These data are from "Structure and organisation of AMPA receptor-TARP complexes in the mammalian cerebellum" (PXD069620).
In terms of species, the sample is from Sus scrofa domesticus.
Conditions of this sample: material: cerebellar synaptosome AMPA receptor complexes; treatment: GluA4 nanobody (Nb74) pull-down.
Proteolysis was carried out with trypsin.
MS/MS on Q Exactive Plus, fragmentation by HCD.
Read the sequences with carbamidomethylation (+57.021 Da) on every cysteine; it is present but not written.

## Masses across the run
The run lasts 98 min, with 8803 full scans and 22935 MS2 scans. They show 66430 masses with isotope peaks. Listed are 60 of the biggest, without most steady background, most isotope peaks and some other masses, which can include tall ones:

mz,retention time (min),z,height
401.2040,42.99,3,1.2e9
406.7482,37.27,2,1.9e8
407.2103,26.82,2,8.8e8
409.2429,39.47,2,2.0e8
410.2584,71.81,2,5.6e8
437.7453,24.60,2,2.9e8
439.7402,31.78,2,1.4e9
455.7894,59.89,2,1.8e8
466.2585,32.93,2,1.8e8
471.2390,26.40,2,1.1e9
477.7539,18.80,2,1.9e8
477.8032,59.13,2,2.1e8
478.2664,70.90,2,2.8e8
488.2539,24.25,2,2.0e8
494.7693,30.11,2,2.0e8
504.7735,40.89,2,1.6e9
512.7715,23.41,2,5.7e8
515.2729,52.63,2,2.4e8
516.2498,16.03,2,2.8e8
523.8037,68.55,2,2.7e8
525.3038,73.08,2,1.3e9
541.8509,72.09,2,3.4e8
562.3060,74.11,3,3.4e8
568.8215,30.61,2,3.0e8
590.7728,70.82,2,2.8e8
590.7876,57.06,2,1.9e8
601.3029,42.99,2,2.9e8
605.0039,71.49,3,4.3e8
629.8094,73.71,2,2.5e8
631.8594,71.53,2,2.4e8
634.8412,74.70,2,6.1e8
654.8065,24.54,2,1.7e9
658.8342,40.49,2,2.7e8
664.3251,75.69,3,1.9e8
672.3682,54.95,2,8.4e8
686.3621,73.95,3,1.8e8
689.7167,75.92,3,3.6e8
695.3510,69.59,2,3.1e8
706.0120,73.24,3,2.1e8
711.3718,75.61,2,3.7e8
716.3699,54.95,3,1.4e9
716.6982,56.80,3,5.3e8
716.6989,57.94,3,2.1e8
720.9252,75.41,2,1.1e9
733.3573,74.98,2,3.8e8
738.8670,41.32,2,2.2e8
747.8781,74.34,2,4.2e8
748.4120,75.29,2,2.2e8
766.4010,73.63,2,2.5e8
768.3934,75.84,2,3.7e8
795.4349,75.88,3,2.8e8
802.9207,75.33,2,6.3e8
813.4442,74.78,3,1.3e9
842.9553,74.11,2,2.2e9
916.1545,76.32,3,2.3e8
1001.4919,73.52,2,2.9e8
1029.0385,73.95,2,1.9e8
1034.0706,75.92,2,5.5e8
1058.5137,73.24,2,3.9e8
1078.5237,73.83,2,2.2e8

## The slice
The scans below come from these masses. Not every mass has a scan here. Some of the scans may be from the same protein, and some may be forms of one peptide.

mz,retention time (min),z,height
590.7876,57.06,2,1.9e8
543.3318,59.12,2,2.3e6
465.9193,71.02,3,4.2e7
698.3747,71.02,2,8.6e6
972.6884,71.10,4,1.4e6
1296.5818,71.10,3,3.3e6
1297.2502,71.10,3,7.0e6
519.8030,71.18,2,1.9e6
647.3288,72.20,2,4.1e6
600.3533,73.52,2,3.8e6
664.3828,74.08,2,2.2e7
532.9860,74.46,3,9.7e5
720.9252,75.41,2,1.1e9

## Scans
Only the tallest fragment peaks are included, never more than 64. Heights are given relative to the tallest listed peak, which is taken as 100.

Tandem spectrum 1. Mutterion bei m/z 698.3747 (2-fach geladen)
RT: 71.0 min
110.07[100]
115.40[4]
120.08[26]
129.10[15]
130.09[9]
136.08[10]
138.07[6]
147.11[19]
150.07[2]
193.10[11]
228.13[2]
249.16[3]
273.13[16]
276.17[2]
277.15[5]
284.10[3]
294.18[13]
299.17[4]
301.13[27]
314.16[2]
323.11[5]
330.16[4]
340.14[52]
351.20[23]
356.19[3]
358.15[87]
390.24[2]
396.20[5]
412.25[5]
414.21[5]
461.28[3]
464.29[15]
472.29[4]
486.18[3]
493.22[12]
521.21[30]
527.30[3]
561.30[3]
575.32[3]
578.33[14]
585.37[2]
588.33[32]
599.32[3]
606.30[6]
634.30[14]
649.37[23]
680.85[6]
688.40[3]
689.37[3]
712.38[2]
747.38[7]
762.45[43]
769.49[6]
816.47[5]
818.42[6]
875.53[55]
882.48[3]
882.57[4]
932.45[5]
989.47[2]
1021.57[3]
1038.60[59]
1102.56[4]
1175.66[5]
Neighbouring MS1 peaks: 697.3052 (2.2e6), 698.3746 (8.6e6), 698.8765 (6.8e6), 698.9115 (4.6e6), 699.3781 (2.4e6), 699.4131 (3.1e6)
Proposed sequence: GYHYIIANLGFK
Conf.: 0.99
Interpreted peaks: 147.11 y1; 294.18 y2; 351.20 y3; 464.29 y4; 578.33 y5; 649.37 y6; 762.45 y7; 875.53 y8; 1038.60 y9; 1175.66 y10; 588.33 y10 2+; 358.15 b3; 521.21 b4; 634.30 b5; 747.38 b6; 818.42 b7; 1102.56 b10; 129.10 y1-H2O; 130.09 y1-NH3; 276.17 y2-H2O; 277.15 y2-NH3; 561.30 y5-NH3; 1021.57 y9-NH3; 340.14 b3-H2O; 193.10 a2; 330.16 a3; 493.22 a4; 606.30 a5; 689.37 p-H2O 2+; 228.13 internal NL; 273.13 internal YH-CO; 299.17 internal IAN; 301.13 internal YH; 356.19 internal ANLG; 390.24 internal YII; 412.25 internal IIAN; 414.21 internal HYI; 461.28 internal YIIA; 527.30 internal HYII; 110.07 immonium H; 120.08 immonium F; 136.08 immonium Y

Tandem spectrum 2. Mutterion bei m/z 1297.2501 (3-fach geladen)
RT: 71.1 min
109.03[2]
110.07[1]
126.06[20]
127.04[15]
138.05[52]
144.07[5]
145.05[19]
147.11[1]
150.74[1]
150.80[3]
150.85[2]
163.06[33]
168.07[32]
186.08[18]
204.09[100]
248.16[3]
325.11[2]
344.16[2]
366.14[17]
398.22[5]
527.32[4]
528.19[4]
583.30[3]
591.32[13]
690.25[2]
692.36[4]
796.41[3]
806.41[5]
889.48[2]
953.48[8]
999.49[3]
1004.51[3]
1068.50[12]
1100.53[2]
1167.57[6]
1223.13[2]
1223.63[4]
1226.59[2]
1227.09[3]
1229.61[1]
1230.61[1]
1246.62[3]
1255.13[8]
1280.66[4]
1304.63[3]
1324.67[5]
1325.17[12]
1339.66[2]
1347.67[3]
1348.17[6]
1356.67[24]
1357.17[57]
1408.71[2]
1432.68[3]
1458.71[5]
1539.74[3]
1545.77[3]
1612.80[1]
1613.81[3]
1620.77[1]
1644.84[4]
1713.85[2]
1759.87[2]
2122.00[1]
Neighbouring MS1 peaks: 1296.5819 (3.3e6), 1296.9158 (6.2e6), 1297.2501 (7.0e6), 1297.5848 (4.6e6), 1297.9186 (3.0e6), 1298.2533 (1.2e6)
Proposed sequence: FIHGGAN[Glycan:HexNAc2Hex6]VTGFQLVDFNTPM[Oxidation]VTK via the M+2 peak
Conf.: 0.90
Interpreted peaks: 147.11 y1; 248.16 y2; 591.32 y5; 692.36 y6; 806.41 y7; 953.48 y8; 1068.50 y9; 1167.57 y10; 1280.66 y11; 1408.71 y12; 1612.80 y14; 1713.85 y15; 398.22 b3; 583.30 b6; 796.41 b8; 1229.61 b12; 527.32 y5-CH4SO; 889.48 y8-CH4SO; 1004.51 y9-CH4SO; 1324.67 b13-H2O; 138.05 oxonium HexNAc fragment; 144.07 oxonium HexNAc fragment; 168.07 oxonium HexNAc-2H2O; 186.08 oxonium HexNAc-H2O; 204.09 oxonium HexNAc; 366.14 oxonium HexHexNAc; 528.19 oxonium Hex2HexNAc; 1255.13 Y0 2+; 1356.67 Y1 2+; 344.16 internal PM[Oxidation]V; 110.07 immonium H; 1230.61 b12 13C; 1357.17 Y1 2+ 13C; 1613.81 y14 13C

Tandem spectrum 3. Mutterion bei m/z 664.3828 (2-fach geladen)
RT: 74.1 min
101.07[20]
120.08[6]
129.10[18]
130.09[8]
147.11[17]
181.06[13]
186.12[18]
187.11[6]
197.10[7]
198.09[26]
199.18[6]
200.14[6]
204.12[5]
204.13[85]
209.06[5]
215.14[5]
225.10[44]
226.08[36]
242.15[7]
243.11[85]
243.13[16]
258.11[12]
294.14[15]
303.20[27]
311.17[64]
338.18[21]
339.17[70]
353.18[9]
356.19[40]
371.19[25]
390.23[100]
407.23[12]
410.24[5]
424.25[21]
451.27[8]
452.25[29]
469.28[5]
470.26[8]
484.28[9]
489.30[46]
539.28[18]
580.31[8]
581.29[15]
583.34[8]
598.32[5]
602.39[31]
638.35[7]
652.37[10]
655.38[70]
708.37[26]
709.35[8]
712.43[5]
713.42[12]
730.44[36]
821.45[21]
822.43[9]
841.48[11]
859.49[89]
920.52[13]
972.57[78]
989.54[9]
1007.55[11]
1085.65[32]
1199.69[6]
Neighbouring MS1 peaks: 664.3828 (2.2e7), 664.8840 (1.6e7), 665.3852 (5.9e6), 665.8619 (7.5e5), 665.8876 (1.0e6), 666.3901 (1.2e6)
Proposed sequence: QNILEQIVSVGK
Conf.: 0.99
Interpreted peaks: 147.11 y1; 204.13 y2; 303.20 y3; 390.23 y4; 489.30 y5; 602.39 y6; 730.44 y7; 859.49 y8; 972.57 y9; 1085.65 y10; 1199.69 y11; 243.11 b2; 356.19 b3; 469.28 b4; 598.32 b5; 129.10 y1-H2O; 130.09 y1-NH3; 186.12 y2-H2O; 187.11 y2-NH3; 712.43 y7-H2O; 713.42 y7-NH3; 841.48 y8-H2O; 225.10 b2-H2O; 226.08 b2-NH3; 338.18 b3-H2O; 339.17 b3-NH3; 451.27 b4-H2O; 452.25 b4-NH3; 580.31 b5-H2O; 581.29 b5-NH3; 708.37 b6-H2O; 709.35 b6-NH3; 821.45 b7-H2O; 822.43 b7-NH3; 920.52 b8-H2O; 1007.55 b9-H2O; 101.07 a1; 655.38 p-H2O 2+; 215.14 internal LE-CO; 242.15 internal QI; 243.13 internal LE; 258.11 internal EQ; 353.18 internal LEQ-H2O; 371.19 internal LEQ; 470.26 internal NILE; 484.28 internal ILEQ

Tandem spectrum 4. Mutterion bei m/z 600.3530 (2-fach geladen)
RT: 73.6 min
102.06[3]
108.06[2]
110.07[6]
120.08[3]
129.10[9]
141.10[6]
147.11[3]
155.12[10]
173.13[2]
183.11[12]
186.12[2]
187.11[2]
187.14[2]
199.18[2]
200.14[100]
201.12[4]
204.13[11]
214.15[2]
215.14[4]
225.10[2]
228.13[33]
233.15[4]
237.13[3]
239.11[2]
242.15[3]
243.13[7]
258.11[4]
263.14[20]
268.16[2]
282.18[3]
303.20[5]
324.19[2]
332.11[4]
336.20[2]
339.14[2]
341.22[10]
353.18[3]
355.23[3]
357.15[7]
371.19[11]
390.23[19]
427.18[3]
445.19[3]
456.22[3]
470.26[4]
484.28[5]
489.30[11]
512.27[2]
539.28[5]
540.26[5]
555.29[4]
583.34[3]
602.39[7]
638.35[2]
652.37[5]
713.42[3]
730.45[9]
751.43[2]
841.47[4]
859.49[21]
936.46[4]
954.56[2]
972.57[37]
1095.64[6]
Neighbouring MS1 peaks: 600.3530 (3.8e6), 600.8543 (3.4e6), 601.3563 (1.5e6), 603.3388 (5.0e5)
Compared with scan 3, the neutral mass is about 128.06 Da lighter. The peaks in common include scan 3's y2, y3, y4, y5, y6, y7, y8 and y9. Shifted by that mass: scan 3's b3 to 228.13 (b2 here), b4 to 341.22 (b3 here), b5 to 470.26 (b4 here).
Proposed sequence: NILEQIVSVGK
Conf.: 0.99
Interpreted peaks: 147.11 y1; 204.13 y2; 303.20 y3; 390.23 y4; 489.30 y5; 602.39 y6; 730.45 y7; 859.49 y8; 972.57 y9; 228.13 b2; 341.22 b3; 470.26 b4; 129.10 y1-H2O; 186.12 y2-H2O; 187.11 y2-NH3; 713.42 y7-NH3; 841.47 y8-H2O; 954.56 y9-H2O; 324.19 b3-NH3; 200.14 a2; 214.15 internal QI-CO; 215.14 internal LE-CO; 242.15 internal QI; 243.13 internal LE; 258.11 internal EQ; 353.18 internal LEQ-H2O; 371.19 internal LEQ; 484.28 internal ILEQ; 102.06 immonium E

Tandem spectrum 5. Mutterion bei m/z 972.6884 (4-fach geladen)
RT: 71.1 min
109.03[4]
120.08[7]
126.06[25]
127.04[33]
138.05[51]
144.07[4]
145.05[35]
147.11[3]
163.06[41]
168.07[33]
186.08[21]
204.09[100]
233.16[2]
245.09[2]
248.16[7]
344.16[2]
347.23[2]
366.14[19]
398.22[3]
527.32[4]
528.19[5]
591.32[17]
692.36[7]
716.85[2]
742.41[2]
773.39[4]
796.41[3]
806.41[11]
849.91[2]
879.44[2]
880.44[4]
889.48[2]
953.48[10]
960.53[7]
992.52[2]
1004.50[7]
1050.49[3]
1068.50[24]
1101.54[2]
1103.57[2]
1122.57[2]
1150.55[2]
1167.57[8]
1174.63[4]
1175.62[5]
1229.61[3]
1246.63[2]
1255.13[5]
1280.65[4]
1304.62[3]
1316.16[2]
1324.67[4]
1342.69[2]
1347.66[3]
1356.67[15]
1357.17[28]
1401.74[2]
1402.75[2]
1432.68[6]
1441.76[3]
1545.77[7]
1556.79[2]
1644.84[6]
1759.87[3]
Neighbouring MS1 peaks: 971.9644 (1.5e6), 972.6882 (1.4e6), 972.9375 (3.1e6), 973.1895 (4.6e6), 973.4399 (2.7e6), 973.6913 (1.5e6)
Proposed sequence: FIHGGANVTGFQLVDFNTPM[Oxidation]VTK with an N-glycan of about 1378 Da, composition not settled
Conf.: 0.90
Interpreted peaks: 147.11 y1; 248.16 y2; 347.23 y3; 591.32 y5; 692.36 y6; 806.41 y7; 953.48 y8; 1068.50 y9; 1167.57 y10; 1280.65 y11; 398.22 b3; 796.41 b8; 1101.54 b11; 1229.61 b12; 1342.69 b13; 1441.76 b14; 1556.79 b15; 527.32 y5-CH4SO; 742.41 y7-CH4SO; 889.48 y8-CH4SO; 1004.50 y9-CH4SO; 1050.49 y9-H2O; 1103.57 y10-CH4SO; 1150.55 y10-NH3; 879.44 b9-H2O; 880.44 b9-NH3; 1324.67 b13-H2O; 233.16 a2; 138.05 oxonium HexNAc fragment; 144.07 oxonium HexNAc fragment; 168.07 oxonium HexNAc-2H2O; 186.08 oxonium HexNAc-H2O; 204.09 oxonium HexNAc; 366.14 oxonium HexHexNAc; 528.19 oxonium Hex2HexNAc; 1255.13 Y0 2+; 1356.67 Y1 2+; 245.09 internal PM[Oxidation]; 344.16 internal PM[Oxidation]V; 120.08 immonium F; 1357.17 Y1 2+ 13C

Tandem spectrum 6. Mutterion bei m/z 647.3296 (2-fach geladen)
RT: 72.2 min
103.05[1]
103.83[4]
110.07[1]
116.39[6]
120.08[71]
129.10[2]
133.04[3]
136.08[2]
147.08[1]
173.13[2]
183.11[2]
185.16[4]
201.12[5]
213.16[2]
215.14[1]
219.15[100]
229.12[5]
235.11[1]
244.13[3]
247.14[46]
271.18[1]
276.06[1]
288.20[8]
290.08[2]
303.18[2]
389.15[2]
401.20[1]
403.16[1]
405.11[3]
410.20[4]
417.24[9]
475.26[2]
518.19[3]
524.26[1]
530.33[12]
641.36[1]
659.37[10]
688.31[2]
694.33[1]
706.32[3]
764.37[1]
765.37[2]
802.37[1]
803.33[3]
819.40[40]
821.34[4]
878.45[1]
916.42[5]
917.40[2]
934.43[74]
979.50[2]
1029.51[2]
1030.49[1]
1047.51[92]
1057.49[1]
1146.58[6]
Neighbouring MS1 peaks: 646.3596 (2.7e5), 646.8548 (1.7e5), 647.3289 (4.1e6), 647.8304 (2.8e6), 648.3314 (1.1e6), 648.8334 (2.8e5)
Proposed sequence: FVIDCEIERL
Conf.: 0.99
Interpreted peaks: 288.20 y2; 417.24 y3; 530.33 y4; 659.37 y5; 819.40 y6; 410.20 y6 2+; 934.43 y7; 1047.51 y8; 524.26 y8 2+; 1146.58 y9; 247.14 b2; 475.26 b4; 271.18 y2-NH3; 641.36 y5-H2O; 802.37 y6-NH3; 401.20 y6-H2O 2+; 916.42 y7-H2O; 917.40 y7-NH3; 1029.51 y8-H2O; 1030.49 y8-NH3; 219.15 a2; 185.16 internal VI-CO; 201.12 internal ID-CO; 213.16 internal VI; 229.12 internal ID; 276.06 internal DC; 290.08 internal CE; 389.15 internal IDC; 403.16 internal CEI; 405.11 internal DCE; 518.19 internal IDCE; 120.08 immonium F; 133.04 immonium C(cam)

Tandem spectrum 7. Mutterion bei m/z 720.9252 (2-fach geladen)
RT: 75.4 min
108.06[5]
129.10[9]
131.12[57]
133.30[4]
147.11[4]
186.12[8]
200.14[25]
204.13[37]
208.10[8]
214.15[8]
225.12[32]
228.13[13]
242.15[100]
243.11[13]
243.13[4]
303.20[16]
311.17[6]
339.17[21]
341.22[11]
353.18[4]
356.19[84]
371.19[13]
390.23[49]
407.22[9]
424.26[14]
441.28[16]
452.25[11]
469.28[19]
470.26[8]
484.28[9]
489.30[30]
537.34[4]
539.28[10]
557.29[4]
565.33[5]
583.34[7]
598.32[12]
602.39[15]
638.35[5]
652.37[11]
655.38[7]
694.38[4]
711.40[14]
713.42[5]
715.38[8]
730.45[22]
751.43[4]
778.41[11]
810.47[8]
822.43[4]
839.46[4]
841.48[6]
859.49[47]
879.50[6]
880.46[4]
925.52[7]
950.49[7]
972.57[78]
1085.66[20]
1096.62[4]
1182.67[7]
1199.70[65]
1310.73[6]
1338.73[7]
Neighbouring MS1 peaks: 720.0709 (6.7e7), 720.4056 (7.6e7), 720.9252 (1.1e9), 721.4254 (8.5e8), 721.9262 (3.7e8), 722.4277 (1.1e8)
Against scan 3, the neutral mass is about 113.08 Da heavier. The peaks in common include that scan's y4, y5, y6, y7, y8, y9, y10 and y11. Moved by the same mass: that scan's b2 to 356.19 (b3 here), b3 to 469.28 (b4 here), b5 to 711.40 (b6 here).
Proposed sequence: LQNILEQIVSVGK
Conf.: 0.99
Interpreted peaks: 147.11 y1; 204.13 y2; 303.20 y3; 390.23 y4; 489.30 y5; 602.39 y6; 730.45 y7; 859.49 y8; 972.57 y9; 1085.66 y10; 1199.70 y11; 242.15 b2; 356.19 b3; 469.28 b4; 711.40 b6; 839.46 b7; 129.10 y1-H2O; 186.12 y2-H2O; 713.42 y7-NH3; 841.48 y8-H2O; 1182.67 y11-NH3; 1310.73 y12-NH3; 655.38 y12-H2O 2+; 225.12 b2-NH3; 339.17 b3-NH3; 452.25 b4-NH3; 565.33 b5-NH3; 694.38 b6-NH3; 822.43 b7-NH3; 214.15 a2; 441.28 a4; 200.14 internal NI-CO; 228.13 internal NI; 243.11 internal QN; 243.13 internal LE; 341.22 internal NIL; 353.18 internal LEQ-H2O; 371.19 internal LEQ; 470.26 internal NILE; 484.28 internal ILEQ

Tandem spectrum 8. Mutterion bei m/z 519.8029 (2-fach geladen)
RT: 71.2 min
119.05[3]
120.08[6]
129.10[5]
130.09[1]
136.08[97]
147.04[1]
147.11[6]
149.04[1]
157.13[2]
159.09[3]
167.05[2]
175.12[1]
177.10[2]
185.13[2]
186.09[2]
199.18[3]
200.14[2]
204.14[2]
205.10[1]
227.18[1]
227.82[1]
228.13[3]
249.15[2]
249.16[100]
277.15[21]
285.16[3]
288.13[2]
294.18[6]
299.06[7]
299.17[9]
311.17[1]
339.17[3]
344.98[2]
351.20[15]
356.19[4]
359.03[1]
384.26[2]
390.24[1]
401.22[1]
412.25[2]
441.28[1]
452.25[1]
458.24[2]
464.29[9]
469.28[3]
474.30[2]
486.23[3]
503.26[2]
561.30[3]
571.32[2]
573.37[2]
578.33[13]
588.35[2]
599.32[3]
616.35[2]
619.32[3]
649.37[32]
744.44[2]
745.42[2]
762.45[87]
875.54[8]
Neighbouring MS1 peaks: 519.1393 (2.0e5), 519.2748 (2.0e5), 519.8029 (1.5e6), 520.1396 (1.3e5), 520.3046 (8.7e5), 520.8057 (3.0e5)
Compared with scan 1, this peptide measures about 357.14 Da lighter. The peaks in common include scan 1's y1, y2, y3, y4, y5, y6, y7 and y8. Moved by the same mass: that scan's b5 to 277.15 (b2 here), b6 to 390.24 (b3 here), b10 to 745.42 (b7 here).
Proposed sequence: YIIANLGFK
Conf.: 0.99
Interpreted peaks: 147.11 y1; 294.18 y2; 351.20 y3; 464.29 y4; 578.33 y5; 649.37 y6; 762.45 y7; 875.54 y8; 277.15 b2; 390.24 b3; 745.42 b7; 129.10 y1-H2O; 130.09 y1-NH3; 561.30 y5-NH3; 249.16 a2; 157.13 internal IA-CO; 177.10 internal GF-CO; 185.13 internal IA; 186.09 internal AN; 199.18 internal II-CO; 200.14 internal NL-CO; 205.10 internal GF; 227.18 internal II; 228.13 internal NL; 285.16 internal NLG; 299.17 internal IAN; 356.19 internal ANLG; 412.25 internal IIAN; 120.08 immonium F; 136.08 immonium Y

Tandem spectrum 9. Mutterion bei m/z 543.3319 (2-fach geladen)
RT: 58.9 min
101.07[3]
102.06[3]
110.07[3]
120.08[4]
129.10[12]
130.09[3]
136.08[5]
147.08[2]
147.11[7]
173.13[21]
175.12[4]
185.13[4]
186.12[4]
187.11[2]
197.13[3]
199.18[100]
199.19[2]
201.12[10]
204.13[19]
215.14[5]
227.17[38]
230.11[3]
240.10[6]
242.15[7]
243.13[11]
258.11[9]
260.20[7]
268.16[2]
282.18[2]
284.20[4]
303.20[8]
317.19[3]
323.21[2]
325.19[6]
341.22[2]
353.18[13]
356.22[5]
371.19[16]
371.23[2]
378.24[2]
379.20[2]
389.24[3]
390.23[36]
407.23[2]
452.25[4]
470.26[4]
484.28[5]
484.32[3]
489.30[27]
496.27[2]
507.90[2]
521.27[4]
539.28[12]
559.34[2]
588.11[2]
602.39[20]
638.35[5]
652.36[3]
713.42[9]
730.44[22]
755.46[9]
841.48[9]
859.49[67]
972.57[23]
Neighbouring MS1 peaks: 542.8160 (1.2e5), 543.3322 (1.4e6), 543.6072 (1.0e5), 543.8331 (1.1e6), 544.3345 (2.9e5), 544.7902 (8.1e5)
Relative to scan 4, this peptide measures about 114.04 Da lighter. Recurring here: that scan's y2, y3, y4, y5, y6, y7, y8 and y9. Moved by the same mass: scan 4's b3 to 227.17 (b2 here), b4 to 356.22 (b3 here).
Proposed sequence: ILEQIVSVGK
Conf.: 0.99
Interpreted peaks: 147.11 y1; 204.13 y2; 303.20 y3; 390.23 y4; 489.30 y5; 602.39 y6; 730.44 y7; 859.49 y8; 972.57 y9; 227.17 b2; 356.22 b3; 484.28 b4; 129.10 y1-H2O; 130.09 y1-NH3; 186.12 y2-H2O; 187.11 y2-NH3; 713.42 y7-NH3; 841.48 y8-H2O; 199.18 a2; 215.14 internal LE-CO; 230.11 internal EQ-CO; 240.10 internal EQ-H2O; 242.15 internal QI; 243.13 internal LE; 258.11 internal EQ; 341.22 internal QIV; 353.18 internal LEQ-H2O; 371.19 internal LEQ; 470.26 internal EQIV; 101.07 immonium Q; 102.06 immonium E

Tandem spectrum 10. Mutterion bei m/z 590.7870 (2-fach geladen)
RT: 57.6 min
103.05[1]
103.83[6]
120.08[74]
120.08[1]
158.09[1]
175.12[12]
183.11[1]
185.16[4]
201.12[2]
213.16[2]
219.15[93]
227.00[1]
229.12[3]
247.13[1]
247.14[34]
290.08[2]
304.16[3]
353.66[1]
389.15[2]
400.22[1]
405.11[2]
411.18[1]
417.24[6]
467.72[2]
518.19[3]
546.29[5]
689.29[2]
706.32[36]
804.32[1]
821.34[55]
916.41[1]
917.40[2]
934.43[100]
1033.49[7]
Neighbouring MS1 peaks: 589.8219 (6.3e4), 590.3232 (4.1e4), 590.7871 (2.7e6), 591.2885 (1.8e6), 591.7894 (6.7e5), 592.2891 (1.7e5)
Relative to scan 6, the neutral mass is about 113.09 Da lighter. Shared peaks include scan 6's b2. Moved by the same mass: that scan's y2 to 175.12 (y1 here), y3 to 304.16 (y2 here), y4 to 417.24 (y3 here), y5 to 546.29 (y4 here), y6 to 706.32 (y5 here).
Proposed sequence: FVIDCEIER
Conf.: 0.99
Interpreted peaks: 175.12 y1; 304.16 y2; 417.24 y3; 546.29 y4; 706.32 y5; 353.66 y5 2+; 821.34 y6; 411.18 y6 2+; 934.43 y7; 467.72 y7 2+; 1033.49 y8; 247.14 b2; 158.09 y1-NH3; 400.22 y3-NH3; 689.29 y5-NH3; 804.32 y6-NH3; 916.41 y7-H2O; 917.40 y7-NH3; 219.15 a2; 185.16 internal VI-CO; 201.12 internal ID-CO; 213.16 internal VI; 229.12 internal ID; 290.08 internal CE; 389.15 internal IDC; 405.11 internal DCE; 518.19 internal IDCE; 120.08 immonium F

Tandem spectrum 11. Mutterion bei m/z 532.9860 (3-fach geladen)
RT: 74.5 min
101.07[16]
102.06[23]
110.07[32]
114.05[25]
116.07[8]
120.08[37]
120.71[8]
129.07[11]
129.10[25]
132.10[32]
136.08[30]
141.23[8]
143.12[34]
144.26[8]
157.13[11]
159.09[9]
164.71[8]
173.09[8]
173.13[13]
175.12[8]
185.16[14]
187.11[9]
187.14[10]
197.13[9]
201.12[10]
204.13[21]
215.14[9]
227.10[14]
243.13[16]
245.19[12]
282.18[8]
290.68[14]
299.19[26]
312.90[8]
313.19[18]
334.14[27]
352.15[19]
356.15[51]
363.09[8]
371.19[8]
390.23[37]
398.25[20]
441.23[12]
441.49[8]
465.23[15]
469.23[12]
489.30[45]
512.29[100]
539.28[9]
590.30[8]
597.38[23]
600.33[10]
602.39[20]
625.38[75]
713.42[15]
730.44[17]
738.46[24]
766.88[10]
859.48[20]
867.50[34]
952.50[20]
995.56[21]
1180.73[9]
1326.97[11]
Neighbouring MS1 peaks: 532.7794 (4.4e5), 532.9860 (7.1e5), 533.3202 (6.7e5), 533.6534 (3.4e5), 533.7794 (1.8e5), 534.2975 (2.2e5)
Compared with scan 7, the neutral mass is about 156.10 Da heavier. Recurring here: scan 7's y2, y4, y5, y6, y7 and y8. Moved by the same mass: scan 7's b2 to 398.25 (b3 here), b3 to 512.29 (b4 here), b4 to 625.38 (b5 here), b6 to 867.50 (b7 here), b7 to 995.56 (b8 here).
Proposed sequence: RLQNILEQIVSVGK
Conf.: 0.99
Interpreted peaks: 204.13 y2; 390.23 y4; 489.30 y5; 602.39 y6; 730.44 y7; 859.48 y8; 398.25 b3; 512.29 b4; 625.38 b5; 313.19 b5 2+; 738.46 b6; 867.50 b7; 995.56 b8; 129.10 y1-H2O; 187.11 y2-NH3; 713.42 y7-NH3; 597.38 a5; 371.19 internal LEQ; 101.07 immonium Q; 102.06 immonium E

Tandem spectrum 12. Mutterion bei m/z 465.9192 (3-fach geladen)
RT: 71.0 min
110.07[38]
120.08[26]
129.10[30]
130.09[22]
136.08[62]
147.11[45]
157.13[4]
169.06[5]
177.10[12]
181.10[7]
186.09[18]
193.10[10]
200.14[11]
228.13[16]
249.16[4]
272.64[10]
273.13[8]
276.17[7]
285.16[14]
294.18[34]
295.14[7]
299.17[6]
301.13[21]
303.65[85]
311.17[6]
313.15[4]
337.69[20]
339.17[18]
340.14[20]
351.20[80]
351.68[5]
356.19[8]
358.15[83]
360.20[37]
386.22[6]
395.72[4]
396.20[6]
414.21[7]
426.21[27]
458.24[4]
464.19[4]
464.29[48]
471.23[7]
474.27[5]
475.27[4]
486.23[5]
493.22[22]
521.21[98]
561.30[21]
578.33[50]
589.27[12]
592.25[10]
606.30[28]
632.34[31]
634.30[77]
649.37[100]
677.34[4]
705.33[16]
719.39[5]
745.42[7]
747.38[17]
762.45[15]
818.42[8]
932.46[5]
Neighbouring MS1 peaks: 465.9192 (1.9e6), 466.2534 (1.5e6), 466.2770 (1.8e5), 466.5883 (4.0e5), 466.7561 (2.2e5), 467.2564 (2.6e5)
The same neutral mass as scan 1, at another charge and at about the same time. The peaks in common include scan 1's b7, y1, y2, y3, y4, y5, y6 and y7.
Proposed sequence: GYHYIIANLGFK
Conf.: 0.99
Interpreted peaks: 147.11 y1; 294.18 y2; 351.20 y3; 464.29 y4; 578.33 y5; 649.37 y6; 762.45 y7; 358.15 b3; 521.21 b4; 634.30 b5; 747.38 b6; 818.42 b7; 932.46 b8; 129.10 y1-H2O; 130.09 y1-NH3; 276.17 y2-H2O; 561.30 y5-NH3; 632.34 y6-NH3; 745.42 y7-NH3; 340.14 b3-H2O; 193.10 a2; 493.22 a4; 606.30 a5; 719.39 a6; 186.09 internal AN; 200.14 internal NL-CO; 228.13 internal NL; 273.13 internal YH-CO; 285.16 internal NLG; 299.17 internal IAN; 301.13 internal YH; 356.19 internal ANLG; 414.21 internal HYI; 464.19 internal YHY; 110.07 immonium H; 120.08 immonium F; 136.08 immonium Y

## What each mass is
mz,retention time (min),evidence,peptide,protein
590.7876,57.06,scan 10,FVIDCEIER,Glutamate receptor (A0A480ECV5)
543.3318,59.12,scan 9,ILEQIVSVGK,Glutamate receptor (A0A480ECV5)
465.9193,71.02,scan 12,GYHYIIANLGFK,Glutamate receptor (A0A480ECV5)
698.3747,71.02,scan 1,GYHYIIANLGFK,Glutamate receptor (A0A480ECV5)
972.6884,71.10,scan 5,FIHGGANVTGFQLVDFNTPM[Oxidation]VTK plus an N-glycan near 1378 Da; its composition is open,Glutamate receptor (A0A480ECV5)
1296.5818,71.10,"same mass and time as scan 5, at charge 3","FIHGGANVTGFQLVDFNTPM[Oxidation]VTK, glycosylated (about 1378 Da of glycan, composition uncertain)",Glutamate receptor (A0A480ECV5)
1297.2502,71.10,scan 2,FIHGGAN[Glycan:HexNAc2Hex6]VTGFQLVDFNTPM[Oxidation]VTK via the M+2 peak,Glutamate receptor (A0A480ECV5)
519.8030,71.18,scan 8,YIIANLGFK,Glutamate receptor (A0A480ECV5)
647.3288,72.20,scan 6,FVIDCEIERL,Glutamate receptor (A0A480ECV5)
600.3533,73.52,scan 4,NILEQIVSVGK,Glutamate receptor (A0A480ECV5)
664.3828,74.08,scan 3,QNILEQIVSVGK,Glutamate receptor (A0A480ECV5)
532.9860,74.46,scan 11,RLQNILEQIVSVGK,Glutamate receptor (A0A480ECV5)
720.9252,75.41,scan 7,LQNILEQIVSVGK,Glutamate receptor (A0A480ECV5)

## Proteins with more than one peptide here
- Scans 1, 2, 3, 4, 5, 6, 7, 8, 9, 10, 11 and 12: 10 peptides of Glutamate receptor (A0A480ECV5). These scans cover residues 209-230, 234-245 and 252-274 of its 902 residues.